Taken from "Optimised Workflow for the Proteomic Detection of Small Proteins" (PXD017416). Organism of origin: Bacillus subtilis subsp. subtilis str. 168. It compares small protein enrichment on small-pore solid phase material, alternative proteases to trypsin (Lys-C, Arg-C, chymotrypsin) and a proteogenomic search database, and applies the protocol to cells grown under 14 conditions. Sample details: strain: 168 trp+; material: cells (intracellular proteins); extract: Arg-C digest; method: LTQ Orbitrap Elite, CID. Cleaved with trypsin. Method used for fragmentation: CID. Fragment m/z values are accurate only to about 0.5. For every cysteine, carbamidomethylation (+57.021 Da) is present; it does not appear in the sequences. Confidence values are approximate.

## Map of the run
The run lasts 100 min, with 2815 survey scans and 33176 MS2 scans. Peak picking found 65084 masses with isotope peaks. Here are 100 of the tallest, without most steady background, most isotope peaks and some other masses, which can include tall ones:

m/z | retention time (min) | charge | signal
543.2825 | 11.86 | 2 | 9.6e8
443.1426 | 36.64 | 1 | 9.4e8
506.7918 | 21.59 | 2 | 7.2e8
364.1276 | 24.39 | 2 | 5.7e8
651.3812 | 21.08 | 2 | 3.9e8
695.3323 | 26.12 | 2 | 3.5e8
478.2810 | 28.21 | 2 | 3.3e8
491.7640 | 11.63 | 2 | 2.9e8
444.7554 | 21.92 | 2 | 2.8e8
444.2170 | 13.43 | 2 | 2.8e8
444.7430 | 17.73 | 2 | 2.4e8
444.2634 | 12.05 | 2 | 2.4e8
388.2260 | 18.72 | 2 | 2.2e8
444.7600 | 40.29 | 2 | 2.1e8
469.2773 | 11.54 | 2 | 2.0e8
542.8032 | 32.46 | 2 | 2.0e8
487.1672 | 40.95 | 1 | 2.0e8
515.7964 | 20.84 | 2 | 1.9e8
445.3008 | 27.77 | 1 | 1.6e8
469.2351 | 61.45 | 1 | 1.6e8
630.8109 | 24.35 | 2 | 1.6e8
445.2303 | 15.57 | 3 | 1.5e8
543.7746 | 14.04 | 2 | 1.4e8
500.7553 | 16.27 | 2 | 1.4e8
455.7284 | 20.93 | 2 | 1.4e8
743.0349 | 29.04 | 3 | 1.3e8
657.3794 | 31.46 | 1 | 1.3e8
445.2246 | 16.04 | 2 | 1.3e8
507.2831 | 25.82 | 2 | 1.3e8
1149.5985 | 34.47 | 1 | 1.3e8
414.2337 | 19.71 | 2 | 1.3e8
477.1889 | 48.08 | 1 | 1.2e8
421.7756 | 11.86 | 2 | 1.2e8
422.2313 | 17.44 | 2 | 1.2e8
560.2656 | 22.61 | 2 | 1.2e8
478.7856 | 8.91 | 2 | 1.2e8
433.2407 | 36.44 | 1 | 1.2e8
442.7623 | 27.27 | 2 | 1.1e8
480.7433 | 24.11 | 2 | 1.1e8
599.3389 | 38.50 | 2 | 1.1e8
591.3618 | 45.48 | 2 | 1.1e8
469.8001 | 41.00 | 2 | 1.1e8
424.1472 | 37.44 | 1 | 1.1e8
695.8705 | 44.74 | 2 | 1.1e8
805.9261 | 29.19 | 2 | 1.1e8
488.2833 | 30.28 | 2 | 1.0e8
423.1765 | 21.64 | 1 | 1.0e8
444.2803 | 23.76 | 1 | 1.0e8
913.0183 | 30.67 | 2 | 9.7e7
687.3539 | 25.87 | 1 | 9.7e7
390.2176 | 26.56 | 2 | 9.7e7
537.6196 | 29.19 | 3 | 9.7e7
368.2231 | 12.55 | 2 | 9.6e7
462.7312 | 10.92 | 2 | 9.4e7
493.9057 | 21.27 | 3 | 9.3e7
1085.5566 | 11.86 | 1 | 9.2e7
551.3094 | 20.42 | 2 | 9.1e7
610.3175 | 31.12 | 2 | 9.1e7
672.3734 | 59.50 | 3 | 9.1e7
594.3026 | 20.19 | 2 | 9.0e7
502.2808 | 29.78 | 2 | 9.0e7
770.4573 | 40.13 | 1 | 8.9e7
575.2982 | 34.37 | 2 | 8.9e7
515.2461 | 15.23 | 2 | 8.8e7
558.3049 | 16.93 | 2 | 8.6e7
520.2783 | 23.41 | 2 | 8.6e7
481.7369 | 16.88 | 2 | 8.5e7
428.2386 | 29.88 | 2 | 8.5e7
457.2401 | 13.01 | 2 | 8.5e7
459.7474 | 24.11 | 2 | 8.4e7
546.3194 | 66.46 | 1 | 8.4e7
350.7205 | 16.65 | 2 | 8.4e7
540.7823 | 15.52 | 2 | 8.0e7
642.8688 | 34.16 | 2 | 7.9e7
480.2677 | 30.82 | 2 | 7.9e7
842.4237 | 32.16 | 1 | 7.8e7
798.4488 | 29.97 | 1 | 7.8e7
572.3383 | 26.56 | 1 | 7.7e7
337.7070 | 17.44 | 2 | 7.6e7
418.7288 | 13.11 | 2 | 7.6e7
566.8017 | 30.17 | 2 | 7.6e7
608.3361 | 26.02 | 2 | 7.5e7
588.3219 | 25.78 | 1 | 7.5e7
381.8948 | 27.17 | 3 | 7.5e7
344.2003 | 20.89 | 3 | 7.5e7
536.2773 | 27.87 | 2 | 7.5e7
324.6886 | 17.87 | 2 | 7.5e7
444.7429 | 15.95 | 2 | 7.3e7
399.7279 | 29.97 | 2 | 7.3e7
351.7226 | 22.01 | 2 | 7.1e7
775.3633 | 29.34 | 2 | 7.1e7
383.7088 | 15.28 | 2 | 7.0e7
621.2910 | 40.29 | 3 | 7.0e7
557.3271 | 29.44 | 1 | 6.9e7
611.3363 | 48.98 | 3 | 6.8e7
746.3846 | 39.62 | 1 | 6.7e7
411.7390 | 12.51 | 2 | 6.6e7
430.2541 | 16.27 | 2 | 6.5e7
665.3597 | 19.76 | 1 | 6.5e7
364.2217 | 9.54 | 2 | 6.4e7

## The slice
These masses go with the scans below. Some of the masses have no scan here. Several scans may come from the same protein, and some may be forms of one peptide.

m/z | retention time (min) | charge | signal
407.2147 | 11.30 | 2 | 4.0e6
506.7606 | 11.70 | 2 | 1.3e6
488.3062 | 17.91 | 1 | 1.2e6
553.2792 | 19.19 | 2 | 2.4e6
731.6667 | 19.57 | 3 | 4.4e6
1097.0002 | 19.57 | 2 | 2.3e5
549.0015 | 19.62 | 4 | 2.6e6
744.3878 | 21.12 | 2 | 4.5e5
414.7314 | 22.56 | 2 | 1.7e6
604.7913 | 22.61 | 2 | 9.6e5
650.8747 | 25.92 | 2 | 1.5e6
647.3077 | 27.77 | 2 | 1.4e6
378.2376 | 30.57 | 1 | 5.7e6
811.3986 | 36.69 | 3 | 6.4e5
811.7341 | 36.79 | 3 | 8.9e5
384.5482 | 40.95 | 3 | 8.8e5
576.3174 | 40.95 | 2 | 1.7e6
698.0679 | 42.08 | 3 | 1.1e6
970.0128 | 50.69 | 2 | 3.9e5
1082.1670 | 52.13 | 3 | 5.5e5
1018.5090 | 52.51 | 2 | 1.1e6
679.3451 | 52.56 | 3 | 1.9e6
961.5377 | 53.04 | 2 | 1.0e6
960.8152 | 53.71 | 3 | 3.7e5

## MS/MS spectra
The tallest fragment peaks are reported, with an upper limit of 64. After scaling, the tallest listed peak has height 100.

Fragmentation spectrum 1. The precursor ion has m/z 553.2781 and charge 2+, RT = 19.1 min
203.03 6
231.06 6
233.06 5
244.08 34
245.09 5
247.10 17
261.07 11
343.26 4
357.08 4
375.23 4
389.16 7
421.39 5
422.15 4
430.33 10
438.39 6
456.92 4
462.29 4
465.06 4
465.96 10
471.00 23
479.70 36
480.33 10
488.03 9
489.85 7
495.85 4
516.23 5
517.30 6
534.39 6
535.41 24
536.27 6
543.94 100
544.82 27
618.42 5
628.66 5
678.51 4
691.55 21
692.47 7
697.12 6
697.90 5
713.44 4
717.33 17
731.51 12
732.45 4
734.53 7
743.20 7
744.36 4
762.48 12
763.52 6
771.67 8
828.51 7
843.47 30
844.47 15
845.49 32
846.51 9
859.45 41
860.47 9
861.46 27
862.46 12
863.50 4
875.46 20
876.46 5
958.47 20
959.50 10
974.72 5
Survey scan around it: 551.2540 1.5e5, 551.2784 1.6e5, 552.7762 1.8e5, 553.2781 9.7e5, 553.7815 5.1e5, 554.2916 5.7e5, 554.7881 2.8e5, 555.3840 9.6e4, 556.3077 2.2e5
Fragment annotation:
- 247.10: y2 +VE
- 375.23: y3 +Q
- 717.33: y6 +KTL
- 845.49: y7 +Q
- 488.03: y8++ +E
- 261.07: b2 +ME
- 389.16: b3 +Q
- 517.30: b4 +K
- 618.42: b5 +T
- 859.45: b7 +LQ
- 430.33: b7++
- 958.47: b8 +V
- 479.70: b8++
- 828.51: y7-NH3
- 713.44: b6-H2O
- 233.06: a2
- 543.94: precursor-H2O++
- 846.51: y7 iso1
- 860.47: b7 iso1
- 959.50: b8 iso1
Call: MEQKTLQVE [secure]

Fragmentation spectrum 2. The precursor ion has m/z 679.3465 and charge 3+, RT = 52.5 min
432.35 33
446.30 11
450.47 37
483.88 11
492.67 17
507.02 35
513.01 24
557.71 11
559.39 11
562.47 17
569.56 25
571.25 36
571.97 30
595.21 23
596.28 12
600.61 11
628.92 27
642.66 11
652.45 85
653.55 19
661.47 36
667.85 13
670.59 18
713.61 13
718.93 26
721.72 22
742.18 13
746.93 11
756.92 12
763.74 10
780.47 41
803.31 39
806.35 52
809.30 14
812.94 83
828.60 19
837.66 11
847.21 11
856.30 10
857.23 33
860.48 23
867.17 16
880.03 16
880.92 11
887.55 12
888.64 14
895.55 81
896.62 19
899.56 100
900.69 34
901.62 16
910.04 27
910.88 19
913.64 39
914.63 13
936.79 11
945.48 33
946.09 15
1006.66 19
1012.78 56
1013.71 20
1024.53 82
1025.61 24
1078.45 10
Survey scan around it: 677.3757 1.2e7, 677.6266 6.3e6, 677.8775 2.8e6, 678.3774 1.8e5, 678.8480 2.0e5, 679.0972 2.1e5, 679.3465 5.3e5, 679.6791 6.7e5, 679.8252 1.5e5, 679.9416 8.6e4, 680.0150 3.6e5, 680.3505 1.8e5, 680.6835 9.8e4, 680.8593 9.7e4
Fragment annotation:
- 432.35: y4
- 652.45: y6 +GY
- 780.47: y7 +Q
- 895.55: y8 +D
- 1024.53: y9 +E
- 513.01: y9++
- 569.56: y10++ +I
- 713.61: b7
- 828.60: b8 +D
- 899.56: b9 +A
- 450.47: b9++
- 1012.78: b10 +I
- 507.02: b10++
- 571.25: b11++ +E
- 628.92: b12++ +D
- 721.72: b14++ +QG
- 803.31: b15++ +Y
- 860.48: b16++ +D
- 910.04: b17++ +V
- 945.48: b18++ +A
- 653.55: y6 iso1
- 896.62: y8 iso1
- 900.69: b9 iso1
- 1013.71: b10 iso1
- 1025.61: y9 iso1
Call: VSVKDIADAIEDQGYDVAK [secure]

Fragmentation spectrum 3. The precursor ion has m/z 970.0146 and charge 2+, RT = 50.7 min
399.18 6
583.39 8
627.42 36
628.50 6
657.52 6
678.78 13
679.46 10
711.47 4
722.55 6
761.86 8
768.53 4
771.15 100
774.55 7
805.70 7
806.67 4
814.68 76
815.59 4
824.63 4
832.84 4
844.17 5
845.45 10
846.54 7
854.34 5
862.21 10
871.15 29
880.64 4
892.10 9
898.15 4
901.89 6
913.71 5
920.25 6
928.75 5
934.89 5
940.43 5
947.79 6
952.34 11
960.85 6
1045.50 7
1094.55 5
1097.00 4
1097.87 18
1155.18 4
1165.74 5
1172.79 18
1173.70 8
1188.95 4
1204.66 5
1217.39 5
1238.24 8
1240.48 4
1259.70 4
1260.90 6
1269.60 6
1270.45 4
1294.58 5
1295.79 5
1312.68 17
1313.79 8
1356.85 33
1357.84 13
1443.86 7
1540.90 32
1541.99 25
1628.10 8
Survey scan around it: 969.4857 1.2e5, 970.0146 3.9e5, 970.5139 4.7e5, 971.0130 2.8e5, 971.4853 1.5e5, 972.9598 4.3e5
Fragment annotation:
- 627.42: y5
- 774.55: y6 +F
- 845.45: y7 +A
- 1172.79: y10 +PDD
- 1259.70: y11 +S
- 1356.85: y12 +P
- 678.78: y12++
- 1443.86: y13 +S
- 722.55: y13++
- 1540.90: y14 +P
- 771.15: y14++
- 814.68: y15++ +S
- 871.15: y16++ +L
- 583.39: b6
- 1094.55: b11
- 1165.74: b12 +A
- 1312.68: b13 +F
- 862.21: y16-H2O++
- 628.50: y5 iso1
- 1173.70: y10 iso1
- 1313.79: b13 iso1
- 1357.84: y12 iso1
- 1541.99: y14 iso1
Call: VVLSPSPSPDDAFPLIER [secure]

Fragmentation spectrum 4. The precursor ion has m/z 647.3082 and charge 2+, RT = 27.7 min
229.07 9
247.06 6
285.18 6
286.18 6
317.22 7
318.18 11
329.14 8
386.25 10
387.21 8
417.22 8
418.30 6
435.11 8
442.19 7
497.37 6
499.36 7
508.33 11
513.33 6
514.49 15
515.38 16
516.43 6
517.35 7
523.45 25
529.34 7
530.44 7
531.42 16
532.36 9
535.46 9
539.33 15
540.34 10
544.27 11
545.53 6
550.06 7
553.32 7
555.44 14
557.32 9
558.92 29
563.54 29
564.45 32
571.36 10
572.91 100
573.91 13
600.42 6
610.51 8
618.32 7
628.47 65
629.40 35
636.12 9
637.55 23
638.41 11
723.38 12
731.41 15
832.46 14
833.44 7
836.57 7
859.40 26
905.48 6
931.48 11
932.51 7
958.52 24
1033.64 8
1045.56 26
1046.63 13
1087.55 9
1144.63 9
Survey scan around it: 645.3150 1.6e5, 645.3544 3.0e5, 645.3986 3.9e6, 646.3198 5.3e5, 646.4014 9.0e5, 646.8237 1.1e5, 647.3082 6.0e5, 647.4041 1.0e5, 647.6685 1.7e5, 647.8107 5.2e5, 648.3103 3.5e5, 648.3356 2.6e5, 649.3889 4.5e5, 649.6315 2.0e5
Against scan 1, this peptide measures about 188.06 Da heavier. Shared peaks include that scan's b5, b7 and b8. Moved by the same mass: that scan's y2 to 435.11 (y4 here), y6 to 905.48 (y8 here), y7 to 1033.64 (y9 here).
Fragment annotation:
- 435.11: y4
- 905.48: y8
- 1033.64: y9 +Q
- 618.32: b5
- 731.41: b6 +L
- 859.40: b7 +Q
- 958.52: b8 +V
- 1087.55: b9 +E
- 1144.63: b10 +G
- 318.18: y3-H2O
- 417.22: y4-H2O
- 499.36: b4-H2O
- 600.42: b5-H2O
- 572.91: b10++ or y10-H2O++
Call: MEQKTLQVEGM [secure]

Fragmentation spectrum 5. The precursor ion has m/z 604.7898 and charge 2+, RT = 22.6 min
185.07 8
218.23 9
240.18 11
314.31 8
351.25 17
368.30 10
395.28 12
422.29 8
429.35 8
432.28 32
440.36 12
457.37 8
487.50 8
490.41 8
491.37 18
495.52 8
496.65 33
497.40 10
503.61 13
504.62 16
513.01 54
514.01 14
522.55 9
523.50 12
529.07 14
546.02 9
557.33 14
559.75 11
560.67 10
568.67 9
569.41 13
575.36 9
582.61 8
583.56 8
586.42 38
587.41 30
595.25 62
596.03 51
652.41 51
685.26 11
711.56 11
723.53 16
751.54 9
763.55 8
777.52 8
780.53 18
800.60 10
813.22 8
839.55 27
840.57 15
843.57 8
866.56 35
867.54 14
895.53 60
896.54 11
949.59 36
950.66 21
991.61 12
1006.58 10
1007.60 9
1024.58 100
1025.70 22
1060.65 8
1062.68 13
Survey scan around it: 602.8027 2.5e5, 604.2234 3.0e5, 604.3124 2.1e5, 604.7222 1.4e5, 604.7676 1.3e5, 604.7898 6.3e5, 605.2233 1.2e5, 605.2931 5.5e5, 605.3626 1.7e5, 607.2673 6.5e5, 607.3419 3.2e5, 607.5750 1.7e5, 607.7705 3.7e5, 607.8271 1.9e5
Compared with scan 2, this peptide measures about 827.45 Da lighter. Shared peaks include that scan's y4, y6, y7, y8, y9, y9++ and y10++. Moved by the same mass: that scan's b10 to 185.07 (b2 here).
Fragment annotation:
- 218.23: y2 +AK
- 432.28: y4 +DV
- 595.25: y5 +Y
- 652.41: y6 +G
- 780.53: y7 +Q
- 895.53: y8 +D
- 1024.58: y9 +E
- 513.01: y9++
- 569.41: y10++ +I
- 185.07: b2 +AI
- 314.31: b3 +E
- 429.35: b4 +D
- 557.33: b5 +Q
- 777.52: b7 +GY
- 991.61: b9 +DV
- 1062.68: b10 +A
- 763.55: y7-NH3
- 896.54: y8 iso1
- 1025.70: y9 iso1
Call: AIEDQGYDVAK [secure]

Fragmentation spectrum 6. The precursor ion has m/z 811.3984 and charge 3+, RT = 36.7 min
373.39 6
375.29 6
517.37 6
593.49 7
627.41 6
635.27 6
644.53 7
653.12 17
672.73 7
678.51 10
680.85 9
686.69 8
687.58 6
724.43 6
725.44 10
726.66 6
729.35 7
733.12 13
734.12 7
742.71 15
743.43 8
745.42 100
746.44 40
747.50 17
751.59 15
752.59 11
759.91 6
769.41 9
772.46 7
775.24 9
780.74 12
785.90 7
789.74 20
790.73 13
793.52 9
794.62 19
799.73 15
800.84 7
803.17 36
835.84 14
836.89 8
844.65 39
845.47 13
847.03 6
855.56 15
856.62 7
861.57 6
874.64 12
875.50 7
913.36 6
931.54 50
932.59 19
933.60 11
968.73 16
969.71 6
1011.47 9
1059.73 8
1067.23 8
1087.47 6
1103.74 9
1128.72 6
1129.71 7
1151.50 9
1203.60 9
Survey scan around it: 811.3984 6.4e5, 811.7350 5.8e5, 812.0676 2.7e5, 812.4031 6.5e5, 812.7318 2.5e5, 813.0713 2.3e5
Fragment annotation:
- 375.29: y3 +LSR
- 517.37: y5 +AA
- 745.42: y7 +PM
- 373.39: y7++
- 874.64: y8 +E
- 931.54: y9 +G
- 1059.73: y10 +Q
- 1203.60: y12 +GS
- 653.12: y13++ +T
- 733.12: y14++ +C
- 789.74: y15++ +L
- 1067.23: y20++
- 1151.50: y22++ +PA
- 855.56: b8
- 968.73: b9 +L
- 1128.72: b10 +C
- 751.59: b14++
- 844.65: b16++ +GE
- 725.44: b7-NH3
- 678.51: b13-H2O++
- 742.71: b14-H2O++ or b7
- 746.44: y7 iso1
- 875.50: y8 iso1
- 932.59: y9 iso1
- 969.71: b9 iso1
Call: MPANKVTILCTGSQGEPMAALSR [probable]

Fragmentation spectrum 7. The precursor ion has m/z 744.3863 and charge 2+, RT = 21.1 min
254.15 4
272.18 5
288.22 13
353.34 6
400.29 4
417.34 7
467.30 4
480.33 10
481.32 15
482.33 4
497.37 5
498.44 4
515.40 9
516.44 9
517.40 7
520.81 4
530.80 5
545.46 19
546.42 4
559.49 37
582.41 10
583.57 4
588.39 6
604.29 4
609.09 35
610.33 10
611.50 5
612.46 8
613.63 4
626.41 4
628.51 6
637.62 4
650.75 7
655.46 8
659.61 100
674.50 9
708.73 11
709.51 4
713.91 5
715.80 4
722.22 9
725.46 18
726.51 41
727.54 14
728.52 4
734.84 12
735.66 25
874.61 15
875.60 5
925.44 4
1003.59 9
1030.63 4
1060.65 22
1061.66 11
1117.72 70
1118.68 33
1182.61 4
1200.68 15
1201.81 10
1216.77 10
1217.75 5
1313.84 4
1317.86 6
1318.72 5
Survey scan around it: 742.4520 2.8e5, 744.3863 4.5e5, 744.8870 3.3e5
Fragment annotation:
- 288.22: y2 +LR
- 417.34: y3 +E
- 545.46: y4 +K
- 674.50: y5 +E
- 874.61: y7 +EA
- 1003.59: y8 +E
- 1060.65: y9 +G
- 530.80: y9++
- 1117.72: y10 +G
- 559.49: y10++
- 1216.77: y11 +V
- 609.09: y11++
- 1317.86: y12 +T
- 659.61: y12++
- 272.18: b3 +AVT
- 1200.68: b12
- 1313.84: b13 +L
- 254.15: b3-H2O
- 353.34: b4-H2O
- 467.30: b6-H2O
- 725.46: b8-H2O
- 925.44: b10-H2O
- 1182.61: b12-H2O
- 735.66: precursor-H2O++
- 546.42: y4 iso1
- 875.60: y7 iso1
- 1061.66: y9 iso1
- 1118.68: y10 iso1
- 1201.81: b12 iso1
- 1217.75: y11 iso1
- 1318.72: y12 iso1
Call: AVTVGGEEAEKELR [secure]

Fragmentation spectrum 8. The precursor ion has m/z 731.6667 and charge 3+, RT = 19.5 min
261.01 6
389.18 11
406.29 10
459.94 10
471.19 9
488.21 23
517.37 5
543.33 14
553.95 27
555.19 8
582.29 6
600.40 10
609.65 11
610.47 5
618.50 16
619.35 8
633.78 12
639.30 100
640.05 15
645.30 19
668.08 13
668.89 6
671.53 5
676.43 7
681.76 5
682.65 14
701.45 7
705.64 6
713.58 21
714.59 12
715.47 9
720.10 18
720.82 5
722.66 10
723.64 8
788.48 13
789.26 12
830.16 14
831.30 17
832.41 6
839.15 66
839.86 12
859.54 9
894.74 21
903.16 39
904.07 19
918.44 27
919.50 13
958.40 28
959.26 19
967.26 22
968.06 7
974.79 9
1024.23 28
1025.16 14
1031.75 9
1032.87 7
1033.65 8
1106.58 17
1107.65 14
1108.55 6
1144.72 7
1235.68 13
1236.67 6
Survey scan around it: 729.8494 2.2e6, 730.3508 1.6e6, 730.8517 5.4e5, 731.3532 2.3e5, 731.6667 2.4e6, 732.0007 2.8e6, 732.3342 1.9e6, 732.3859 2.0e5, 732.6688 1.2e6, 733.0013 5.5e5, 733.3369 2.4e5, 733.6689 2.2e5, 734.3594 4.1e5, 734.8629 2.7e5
Relative to scan 1, this peptide measures about 1087.44 Da heavier. The peaks in common include scan 1's b2, b3, b4 and b7. Moved by the same mass, divided by the ion's charge: that scan's y8++ to 1031.75 (y17++ here).
Fragment annotation:
- 406.29: y3 +CVK
- 543.33: y4 +H
- 671.53: y5 +Q
- 831.30: y6 +C
- 918.44: y7 +S
- 459.94: y7++
- 1106.58: y9 +GM
- 553.95: y9++
- 1235.68: y10 +E
- 668.08: y11++ +V
- 788.48: y13++ +LQ
- 839.15: y14++ +T
- 903.16: y15++ +K
- 967.26: y16++ +Q
- 645.30: y16+++
- 1031.75: y17++ +E
- 261.01: b2 +ME
- 389.18: b3 +Q
- 517.37: b4 +K
- 859.54: b7 +TLQ
- 1144.72: b10 +VEG
- 681.76: b12++ +MS
- 894.74: b15++ +CQH
- 974.79: b16++ +C
- 1024.23: b17++ +V
- 639.30: y16-H2O+++
- 600.40: b5-H2O
- 618.50: y10++ or b5
- 832.41: y6 iso1
- 919.50: y7 iso1
- 1107.65: y9 iso1
- 1236.67: y10 iso1
Call: MEQKTLQVEGMSCQHCVK [secure]

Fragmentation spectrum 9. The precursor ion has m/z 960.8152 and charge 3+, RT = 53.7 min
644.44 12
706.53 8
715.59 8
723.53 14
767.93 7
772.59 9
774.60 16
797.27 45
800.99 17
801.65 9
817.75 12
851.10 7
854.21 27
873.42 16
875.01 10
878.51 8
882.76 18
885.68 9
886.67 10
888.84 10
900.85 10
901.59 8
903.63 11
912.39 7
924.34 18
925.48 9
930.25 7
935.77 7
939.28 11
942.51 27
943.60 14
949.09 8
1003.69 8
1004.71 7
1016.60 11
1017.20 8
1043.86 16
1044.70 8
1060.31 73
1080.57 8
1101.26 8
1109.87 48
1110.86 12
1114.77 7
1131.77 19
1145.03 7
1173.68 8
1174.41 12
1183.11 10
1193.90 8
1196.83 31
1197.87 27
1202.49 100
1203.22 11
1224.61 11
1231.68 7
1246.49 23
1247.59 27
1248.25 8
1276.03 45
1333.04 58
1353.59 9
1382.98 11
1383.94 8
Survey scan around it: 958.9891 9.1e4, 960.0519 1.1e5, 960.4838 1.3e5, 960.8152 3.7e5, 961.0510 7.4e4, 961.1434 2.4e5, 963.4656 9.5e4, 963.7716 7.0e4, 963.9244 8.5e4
Fragment annotation:
- 644.44: y5
- 772.59: y6 +Q
- 873.42: y7 +T
- 1246.49: y10 +DEE
- 800.99: y13++ +RVV
- 924.34: y15++ +FV
- 1016.60: y17++ +NA
- 1060.31: y18++ +S
- 1109.87: y19++ +V
- 1173.68: y20++ +Q
- 1202.49: y21++ +G
- 1276.03: y22++ +F
- 1333.04: y23++ +N
- 767.93: b14++
- 817.75: b15++ +V
- 875.01: b16++ +D
- 1353.59: b24++
Call: SQNFGQVSNAFVRVVDEETQNELLR with an M+1 precursor [favoured]; or SQNFGQVSN[Deamidated]AFVRVVDEETQNELLR [outside chance]
The extra dalton could be deamidation or an isotope peak.

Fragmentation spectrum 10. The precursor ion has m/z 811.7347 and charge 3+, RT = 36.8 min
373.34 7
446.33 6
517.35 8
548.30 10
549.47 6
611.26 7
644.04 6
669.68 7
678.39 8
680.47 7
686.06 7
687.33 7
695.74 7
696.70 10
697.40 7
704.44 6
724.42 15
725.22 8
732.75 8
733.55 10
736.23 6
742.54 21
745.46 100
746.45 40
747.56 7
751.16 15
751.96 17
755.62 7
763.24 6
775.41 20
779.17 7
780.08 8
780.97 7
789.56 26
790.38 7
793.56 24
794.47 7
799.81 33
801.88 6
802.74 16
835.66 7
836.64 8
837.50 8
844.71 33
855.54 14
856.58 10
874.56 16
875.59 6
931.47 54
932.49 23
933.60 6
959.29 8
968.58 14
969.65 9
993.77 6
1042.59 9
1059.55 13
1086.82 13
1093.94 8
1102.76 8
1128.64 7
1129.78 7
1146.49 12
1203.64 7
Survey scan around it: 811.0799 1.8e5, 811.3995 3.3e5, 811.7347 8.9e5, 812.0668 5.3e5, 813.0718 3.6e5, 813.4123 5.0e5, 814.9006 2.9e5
Fragment annotation:
- 446.33: y4
- 517.35: y5 +A
- 745.46: y7 +PM
- 373.34: y7++
- 874.56: y8 +E
- 931.47: y9 +G
- 1059.55: y10 +Q
- 1146.49: y11 +S
- 1203.64: y12 +G
- 732.75: y14++ +CT
- 789.56: y15++ +L
- 1102.76: y21++
- 855.54: b8
- 968.58: b9 +L
- 1128.64: b10 +C
- 687.33: b13++ +TGS
- 780.08: b15++ +QG
- 844.71: b16++ +E
- 1042.59: y10-NH3
- 724.42: b7-H2O
- 837.50: b8-H2O
- 678.39: b13-H2O++
- 742.54: b14-H2O++ or b7
- 725.22: b7-H2O iso1
- 746.45: y7 iso1
- 875.59: y8 iso1
- 932.49: y9 iso1
- 969.65: b9 iso1
Call: MPANKVTILCTGSQGEPMAALSR with an M+1 precursor [probable]

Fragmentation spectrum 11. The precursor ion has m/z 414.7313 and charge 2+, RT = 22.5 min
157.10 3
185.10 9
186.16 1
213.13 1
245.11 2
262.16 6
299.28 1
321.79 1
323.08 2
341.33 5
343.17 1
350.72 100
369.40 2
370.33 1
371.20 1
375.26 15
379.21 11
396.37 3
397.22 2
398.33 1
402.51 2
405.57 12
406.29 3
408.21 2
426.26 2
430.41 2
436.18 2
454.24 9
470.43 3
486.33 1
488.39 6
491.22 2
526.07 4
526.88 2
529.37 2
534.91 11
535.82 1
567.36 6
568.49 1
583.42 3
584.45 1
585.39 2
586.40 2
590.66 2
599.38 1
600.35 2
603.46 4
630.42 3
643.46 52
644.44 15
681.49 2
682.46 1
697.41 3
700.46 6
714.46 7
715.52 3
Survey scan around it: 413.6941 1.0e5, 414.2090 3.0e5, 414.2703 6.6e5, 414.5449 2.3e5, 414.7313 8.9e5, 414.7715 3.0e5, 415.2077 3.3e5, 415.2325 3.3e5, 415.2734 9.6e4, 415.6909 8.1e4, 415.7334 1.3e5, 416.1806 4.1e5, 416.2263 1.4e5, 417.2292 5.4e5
Fragment annotation:
- 262.16: y2 +SR
- 375.26: y3 +I
- 488.39: y4 +L
- 603.46: y5 +D
- 700.46: y6 +P
- 350.72: y6++
- 379.21: y7++ +G
- 341.33: b4
- 454.24: b5 +L
- 567.36: b6 +I
- 157.10: y1-H2O
- 470.43: y4-H2O
- 585.39: y5-H2O
- 405.57: precursor-H2O++
- 568.49: b6 iso1
Call: AGPDLISR [secure]

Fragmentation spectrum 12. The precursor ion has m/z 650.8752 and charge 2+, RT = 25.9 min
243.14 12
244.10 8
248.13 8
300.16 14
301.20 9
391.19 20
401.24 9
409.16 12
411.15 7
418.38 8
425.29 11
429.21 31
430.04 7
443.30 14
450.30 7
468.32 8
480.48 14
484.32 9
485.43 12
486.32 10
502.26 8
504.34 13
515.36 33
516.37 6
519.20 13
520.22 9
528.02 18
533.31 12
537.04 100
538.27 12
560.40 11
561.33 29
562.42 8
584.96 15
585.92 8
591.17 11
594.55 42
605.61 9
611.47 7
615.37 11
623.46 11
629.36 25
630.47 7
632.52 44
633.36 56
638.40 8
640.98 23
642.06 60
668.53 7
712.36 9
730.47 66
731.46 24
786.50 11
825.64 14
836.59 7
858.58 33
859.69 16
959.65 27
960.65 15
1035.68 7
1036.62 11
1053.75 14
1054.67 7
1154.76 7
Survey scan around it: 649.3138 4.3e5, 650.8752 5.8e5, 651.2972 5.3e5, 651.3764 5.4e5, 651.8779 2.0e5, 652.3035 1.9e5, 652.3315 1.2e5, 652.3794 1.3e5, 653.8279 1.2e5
Fragment annotation:
- 248.13: y2 +TK
- 418.38: y4 +GL
- 515.36: y5 +P
- 629.36: y6 +N
- 730.47: y7 +T
- 858.58: y8 +K
- 959.65: y9 +T
- 480.48: y9++
- 537.04: y10++ +L
- 594.55: y11++ +D
- 443.30: b4
- 786.50: b7 +KTN
- 1053.75: b10 +PGL
- 1154.76: b11 +T
- 611.47: y6-H2O
- 425.29: b4-H2O
- 1035.68: b10-H2O
- 1036.62: b10-NH3
- 642.06: precursor-H2O++
- 516.37: y5 iso1
- 630.47: y6 iso1
- 731.46: y7 iso1
- 859.69: y8 iso1
- 960.65: y9 iso1
Call: IDLTKTNPGLTK [secure]

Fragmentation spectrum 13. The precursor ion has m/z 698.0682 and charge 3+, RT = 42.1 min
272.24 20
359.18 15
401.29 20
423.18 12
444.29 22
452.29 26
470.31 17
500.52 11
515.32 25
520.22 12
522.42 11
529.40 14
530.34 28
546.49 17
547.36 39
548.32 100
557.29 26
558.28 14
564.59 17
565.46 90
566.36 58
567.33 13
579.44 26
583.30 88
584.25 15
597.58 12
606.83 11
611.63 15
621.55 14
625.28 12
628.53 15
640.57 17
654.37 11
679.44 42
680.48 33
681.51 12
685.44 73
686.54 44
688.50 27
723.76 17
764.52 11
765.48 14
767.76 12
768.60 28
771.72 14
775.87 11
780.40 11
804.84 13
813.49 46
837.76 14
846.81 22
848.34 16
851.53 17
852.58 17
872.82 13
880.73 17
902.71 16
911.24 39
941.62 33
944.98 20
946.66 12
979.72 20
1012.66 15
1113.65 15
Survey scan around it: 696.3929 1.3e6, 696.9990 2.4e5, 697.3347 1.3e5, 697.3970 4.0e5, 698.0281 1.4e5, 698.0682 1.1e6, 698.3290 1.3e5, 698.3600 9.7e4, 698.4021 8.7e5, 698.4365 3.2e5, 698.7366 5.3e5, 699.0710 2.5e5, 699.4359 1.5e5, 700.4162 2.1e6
Fragment annotation:
- 272.24: y2 +PR
- 401.29: y3 +E
- 515.32: y4 +N
- 628.53: y5 +L
- 685.44: y6 +G
- 813.49: y7 +Q
- 941.62: y8 +Q
- 1012.66: y9 +A
- 1113.65: y10 +T
- 606.83: y11++ +V
- 768.60: y14++ +PLL
- 444.29: b4
- 880.73: b8
- 979.72: b9 +V
- 640.57: b12++ +TAQ
- 846.81: b16++
- 911.24: b17++ +E
- 837.76: b16-H2O++
- 529.40: a5
- 557.29: y10++ or b5
Call: IKTTLPLLVTAQQGLNEPR [secure]

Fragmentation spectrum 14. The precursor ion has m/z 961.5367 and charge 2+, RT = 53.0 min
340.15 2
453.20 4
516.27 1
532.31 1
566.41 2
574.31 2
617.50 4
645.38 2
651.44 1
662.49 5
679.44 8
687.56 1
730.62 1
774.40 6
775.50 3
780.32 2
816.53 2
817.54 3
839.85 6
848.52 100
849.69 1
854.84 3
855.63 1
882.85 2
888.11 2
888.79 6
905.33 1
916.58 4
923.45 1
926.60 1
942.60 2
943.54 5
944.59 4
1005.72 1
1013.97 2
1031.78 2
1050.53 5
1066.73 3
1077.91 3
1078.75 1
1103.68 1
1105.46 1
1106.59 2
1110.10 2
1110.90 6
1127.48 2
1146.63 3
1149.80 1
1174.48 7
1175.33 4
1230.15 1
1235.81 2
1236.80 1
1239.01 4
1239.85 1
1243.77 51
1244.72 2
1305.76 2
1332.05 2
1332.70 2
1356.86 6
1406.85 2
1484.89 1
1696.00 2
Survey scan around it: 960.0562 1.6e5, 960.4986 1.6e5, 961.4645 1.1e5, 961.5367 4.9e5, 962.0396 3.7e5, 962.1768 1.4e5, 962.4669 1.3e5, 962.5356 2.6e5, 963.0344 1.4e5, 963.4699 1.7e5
Fragment annotation:
- 617.50: y5
- 817.54: y7 +SI
- 916.58: y8 +V
- 1146.63: y10 +DD
- 1243.77: y11 +P
- 1356.86: y12 +L
- 1696.00: y15 +PNQ
- 848.52: y15++
- 679.44: b6
- 1305.76: b12
- 1406.85: b13 +T
- 662.49: b6-NH3
- 1244.72: y11 iso1
Call: LLPNQLPDDVSITLIDR [secure]

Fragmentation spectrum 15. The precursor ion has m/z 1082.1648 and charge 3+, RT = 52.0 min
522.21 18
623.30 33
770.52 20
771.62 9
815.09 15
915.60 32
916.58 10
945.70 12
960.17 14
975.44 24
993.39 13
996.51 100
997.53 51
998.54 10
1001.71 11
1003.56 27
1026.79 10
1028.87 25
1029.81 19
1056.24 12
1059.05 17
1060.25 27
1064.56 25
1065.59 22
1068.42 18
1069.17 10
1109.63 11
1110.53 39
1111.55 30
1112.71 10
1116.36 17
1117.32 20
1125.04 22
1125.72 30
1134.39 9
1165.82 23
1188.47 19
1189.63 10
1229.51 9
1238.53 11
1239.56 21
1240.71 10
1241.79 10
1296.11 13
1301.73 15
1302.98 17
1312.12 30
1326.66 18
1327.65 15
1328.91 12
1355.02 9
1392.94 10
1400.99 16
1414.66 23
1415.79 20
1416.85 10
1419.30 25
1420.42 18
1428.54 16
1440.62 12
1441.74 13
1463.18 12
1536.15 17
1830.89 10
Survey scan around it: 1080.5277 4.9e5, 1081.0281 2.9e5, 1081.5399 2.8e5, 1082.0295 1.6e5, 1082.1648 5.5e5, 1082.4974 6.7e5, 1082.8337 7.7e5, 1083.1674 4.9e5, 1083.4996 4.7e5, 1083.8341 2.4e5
Fragment annotation:
- 522.21: y4
- 623.30: y5 +T
- 770.52: y6 +F
- 996.51: y8 +PE
- 1110.53: y9 +N
- 1239.56: y10 +E
- 1326.66: y11 +S
- 1440.62: y12 +N
- 815.09: y14++ +ST
- 1830.89: y16 +SD
- 1165.82: y20++
- 1400.99: y25++
- 915.60: b9
- 1188.47: b11 +LC
- 1301.73: b12 +L
- 1414.66: b13 +L
- 960.17: b18++
- 1003.56: b19++ +S
- 1068.42: b20++ +E
- 1125.04: b21++ +N
- 1238.53: b23++ +PE
- 1536.15: b28++
- 1059.05: b20-H2O++
- 1028.87: y18++ or b10
- 771.62: y6 iso1
- 916.58: b9 iso1
- 997.53: y8 iso1
- 1111.55: y9 iso1
- 1189.63: b11 iso1
- 1240.71: y10 iso1
- 1327.65: y11 iso1
- 1415.79: b13 iso1
- 1441.74: y12 iso1
Call: MAEIGKEGVLCLLSDSTNSENPEFTMSER [secure]

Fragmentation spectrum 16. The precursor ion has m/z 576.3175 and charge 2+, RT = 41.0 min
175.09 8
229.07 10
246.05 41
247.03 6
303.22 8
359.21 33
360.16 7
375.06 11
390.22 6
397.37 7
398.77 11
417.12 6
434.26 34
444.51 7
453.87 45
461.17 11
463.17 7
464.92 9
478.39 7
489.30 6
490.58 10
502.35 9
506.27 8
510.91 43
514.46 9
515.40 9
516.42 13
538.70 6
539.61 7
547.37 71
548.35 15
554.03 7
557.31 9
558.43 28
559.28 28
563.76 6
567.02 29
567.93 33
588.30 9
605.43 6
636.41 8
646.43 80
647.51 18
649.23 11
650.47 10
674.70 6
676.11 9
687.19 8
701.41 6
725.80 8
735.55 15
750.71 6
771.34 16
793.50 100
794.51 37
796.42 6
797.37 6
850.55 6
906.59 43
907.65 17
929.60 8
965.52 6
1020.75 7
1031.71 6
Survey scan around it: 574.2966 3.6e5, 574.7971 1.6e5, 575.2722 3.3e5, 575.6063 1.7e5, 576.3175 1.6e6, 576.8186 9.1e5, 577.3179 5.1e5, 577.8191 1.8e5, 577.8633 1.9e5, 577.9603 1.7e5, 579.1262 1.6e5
Fragment annotation:
- 175.09: y1 +R
- 303.22: y2 +K
- 434.26: y3 +M
- 547.37: y4 +L
- 646.43: y5 +V
- 793.50: y6 +F
- 397.37: y6++
- 906.59: y7 +L
- 453.87: y7++
- 1020.75: y8 +N
- 510.91: y8++
- 246.05: b2 +MN
- 359.21: b3 +L
- 506.27: b4 +F
- 605.43: b5 +V
- 229.07: b2-NH3
- 588.30: b5-NH3
- 701.41: b6-NH3
- 360.16: b3 iso1
- 548.35: y4 iso1
- 647.51: y5 iso1
- 794.51: y6 iso1
- 907.65: y7 iso1
Call: MNLFVLMKR [probable]

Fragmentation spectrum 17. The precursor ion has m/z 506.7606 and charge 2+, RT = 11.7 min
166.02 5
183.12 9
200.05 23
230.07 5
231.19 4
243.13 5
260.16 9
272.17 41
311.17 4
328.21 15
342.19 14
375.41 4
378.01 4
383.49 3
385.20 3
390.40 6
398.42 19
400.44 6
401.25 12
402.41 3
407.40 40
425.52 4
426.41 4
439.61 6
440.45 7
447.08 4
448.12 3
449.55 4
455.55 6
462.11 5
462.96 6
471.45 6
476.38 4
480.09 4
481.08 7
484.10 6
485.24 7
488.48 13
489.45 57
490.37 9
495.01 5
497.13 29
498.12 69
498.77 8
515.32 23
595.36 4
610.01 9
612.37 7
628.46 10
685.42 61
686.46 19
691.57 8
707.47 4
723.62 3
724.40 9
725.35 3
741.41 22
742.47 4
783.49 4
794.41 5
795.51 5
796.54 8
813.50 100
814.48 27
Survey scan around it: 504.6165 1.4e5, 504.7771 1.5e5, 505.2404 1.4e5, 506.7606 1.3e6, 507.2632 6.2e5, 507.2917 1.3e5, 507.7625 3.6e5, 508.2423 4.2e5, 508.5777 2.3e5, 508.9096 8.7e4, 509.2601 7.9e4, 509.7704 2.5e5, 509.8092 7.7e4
Against scan 13, this peptide measures about 1079.68 Da lighter. The peaks in common include scan 13's y2, y3, y4, y5, y6 and y7.
Fragment annotation:
- 272.17: y2 +PR
- 401.25: y3 +E
- 515.32: y4 +N
- 628.46: y5 +L
- 685.42: y6 +G
- 813.50: y7 +Q
- 407.40: y7++
- 200.05: b2 +AQ
- 328.21: b3 +Q
- 385.20: b4 +G
- 612.37: b6 +LN
- 741.41: b7 +E
- 796.54: y7-NH3
- 398.42: y7-H2O++
- 183.12: b2-NH3
- 311.17: b3-NH3
- 595.36: b6-NH3
- 724.40: b7-NH3
- 498.12: precursor-H2O++
- 402.41: y3 iso1
- 686.46: y6 iso1
- 725.35: b7-NH3 iso1
- 742.47: b7 iso1
- 814.48: y7 iso1
Call: AQQGLNEPR [secure]

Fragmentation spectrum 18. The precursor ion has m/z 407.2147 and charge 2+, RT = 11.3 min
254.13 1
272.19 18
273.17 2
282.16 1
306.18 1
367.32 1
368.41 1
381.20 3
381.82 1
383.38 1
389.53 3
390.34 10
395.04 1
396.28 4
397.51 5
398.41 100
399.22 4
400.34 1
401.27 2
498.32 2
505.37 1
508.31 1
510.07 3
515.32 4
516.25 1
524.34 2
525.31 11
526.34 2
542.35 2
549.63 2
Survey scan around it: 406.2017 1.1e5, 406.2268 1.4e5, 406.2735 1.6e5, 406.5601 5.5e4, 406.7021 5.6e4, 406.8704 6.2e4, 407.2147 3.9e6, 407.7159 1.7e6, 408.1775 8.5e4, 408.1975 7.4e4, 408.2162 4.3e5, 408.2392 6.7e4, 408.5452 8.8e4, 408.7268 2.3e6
Against scan 17, this peptide measures about 199.09 Da lighter. The peaks in common include scan 17's y2, y3 and y4. Shifted by that mass: scan 17's b7 to 542.35 (b5 here).
Fragment annotation:
- 272.19: y2 +PR
- 401.27: y3 +E
- 515.32: y4 +N
- 542.35: b5
- 498.32: y4-NH3
- 396.28: b4-NH3
- 524.34: b5-H2O
- 525.31: b5-NH3
- 398.41: precursor-H2O++
- 516.25: y4 iso1
- 526.34: b5-NH3 iso1
Call: QGLNEPR [probable]

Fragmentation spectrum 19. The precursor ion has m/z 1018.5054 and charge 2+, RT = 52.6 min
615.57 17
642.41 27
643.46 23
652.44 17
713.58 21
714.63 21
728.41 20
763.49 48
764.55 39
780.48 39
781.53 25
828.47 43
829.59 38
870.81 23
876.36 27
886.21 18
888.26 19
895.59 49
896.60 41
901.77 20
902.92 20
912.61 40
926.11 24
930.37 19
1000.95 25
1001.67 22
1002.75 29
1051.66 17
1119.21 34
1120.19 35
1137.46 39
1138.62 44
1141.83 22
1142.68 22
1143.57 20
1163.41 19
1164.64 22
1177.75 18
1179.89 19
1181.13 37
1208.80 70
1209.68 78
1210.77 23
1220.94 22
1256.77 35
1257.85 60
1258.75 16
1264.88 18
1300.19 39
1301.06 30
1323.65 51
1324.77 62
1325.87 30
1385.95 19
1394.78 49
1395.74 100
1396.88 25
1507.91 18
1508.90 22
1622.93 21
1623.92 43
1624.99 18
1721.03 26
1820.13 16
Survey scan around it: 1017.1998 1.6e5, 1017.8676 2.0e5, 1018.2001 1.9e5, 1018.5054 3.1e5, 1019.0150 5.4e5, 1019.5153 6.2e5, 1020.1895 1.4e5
Same neutral mass as scan 2, in a different charge state and at about the same time. Recurring here: that scan's b7, b8, y6, y7 and y8.
Fragment annotation:
- 652.44: y6
- 780.48: y7 +Q
- 895.59: y8 +D
- 1137.46: y10 +IE
- 1208.80: y11 +A
- 1323.65: y12 +D
- 1394.78: y13 +A
- 1507.91: y14 +I
- 1622.93: y15 +D
- 876.36: y16++ +K
- 642.41: b6
- 713.58: b7 +A
- 828.47: b8 +D
- 1141.83: b11 +AIE
- 1256.77: b12 +D
- 781.53: y7 iso1
Call: VSVKDIADAIEDQGYDVAK [secure]

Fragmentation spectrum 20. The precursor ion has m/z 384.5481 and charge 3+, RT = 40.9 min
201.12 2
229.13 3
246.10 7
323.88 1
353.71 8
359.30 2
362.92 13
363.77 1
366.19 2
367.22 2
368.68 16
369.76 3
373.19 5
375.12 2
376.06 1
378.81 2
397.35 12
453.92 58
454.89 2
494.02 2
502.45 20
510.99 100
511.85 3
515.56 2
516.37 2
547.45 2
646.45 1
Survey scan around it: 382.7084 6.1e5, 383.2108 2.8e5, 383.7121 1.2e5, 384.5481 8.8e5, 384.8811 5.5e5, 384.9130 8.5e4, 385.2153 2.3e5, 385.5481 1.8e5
The same neutral mass as scan 16, in a different charge state and at about the same time. Shared peaks include that scan's b2, y4, y6++, y7++ and y8++.
Fragment annotation:
- 547.45: y4
- 397.35: y6++ +FV
- 453.92: y7++ +L
- 510.99: y8++ +N
- 246.10: b2 +MN
- 229.13: b2-NH3
- 378.81: precursor-H2O+++
Call: MNLFVLMKR [probable]

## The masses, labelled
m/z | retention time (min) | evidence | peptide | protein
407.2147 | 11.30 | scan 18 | QGLNEPR | etfB
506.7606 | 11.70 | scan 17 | AQQGLNEPR | etfB
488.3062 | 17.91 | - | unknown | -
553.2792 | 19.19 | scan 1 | MEQKTLQVE | copZ
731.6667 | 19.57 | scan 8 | MEQKTLQVEGMSCQHCVK | copZ
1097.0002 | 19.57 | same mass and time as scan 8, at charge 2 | MEQKTLQVEGMSCQHCVK | copZ
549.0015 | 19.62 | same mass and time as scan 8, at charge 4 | MEQKTLQVEGMSCQHCVK | copZ
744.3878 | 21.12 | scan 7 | AVTVGGEEAEKELR | etfB
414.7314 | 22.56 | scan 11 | AGPDLISR | rnjA
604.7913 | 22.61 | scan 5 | AIEDQGYDVAK | copZ
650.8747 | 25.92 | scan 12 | IDLTKTNPGLTK | yceE
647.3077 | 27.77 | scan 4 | MEQKTLQVEGM | copZ
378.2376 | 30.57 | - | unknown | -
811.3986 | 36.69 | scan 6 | MPANKVTILCTGSQGEPMAALSR | rnjA
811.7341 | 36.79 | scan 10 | MPANKVTILCTGSQGEPMAALSR with an M+1 precursor | rnjA
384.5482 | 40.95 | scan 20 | MNLFVLMKR | etfB
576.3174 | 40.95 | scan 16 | MNLFVLMKR | etfB
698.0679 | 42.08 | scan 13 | IKTTLPLLVTAQQGLNEPR | etfB
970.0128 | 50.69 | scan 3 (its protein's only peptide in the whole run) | VVLSPSPSPDDAFPLIER | dhbE (rests on one peptide)
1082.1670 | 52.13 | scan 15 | MAEIGKEGVLCLLSDSTNSENPEFTMSER | rnjA
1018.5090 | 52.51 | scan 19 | VSVKDIADAIEDQGYDVAK | copZ
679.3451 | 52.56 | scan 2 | VSVKDIADAIEDQGYDVAK | copZ
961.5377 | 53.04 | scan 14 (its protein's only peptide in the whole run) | LLPNQLPDDVSITLIDR | yutJ (rests on one peptide)
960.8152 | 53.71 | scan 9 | SQNFGQVSNAFVRVVDEETQNELLR with an M+1 precursor (uncertain) | yceE

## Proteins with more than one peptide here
- Scans 1, 2, 4, 5, 8 and 19: 5 peptides of Copper chaperone CopZ (copZ, O32221). These scans cover residues 1-18 and 51-69 of its 69 residues.
- Scans 6, 10, 11 and 15: 3 peptides of Ribonuclease J1 (rnjA, Q45493). These scans cover residues 181-209, 288-310 and 482-489 of its 555 residues.
- Scans 7, 13, 16, 17, 18 and 20: 5 peptides of Electron transfer flavoprotein subunit beta (etfB, P94550). These scans cover residues 1-9, 57-70 and 166-184 of its 257 residues.
- Scans 9 and 12: 2 peptides of Uncharacterized protein YceE (yceE, O34384). These scans cover residues 11-22 and 119-143 of its 192 residues.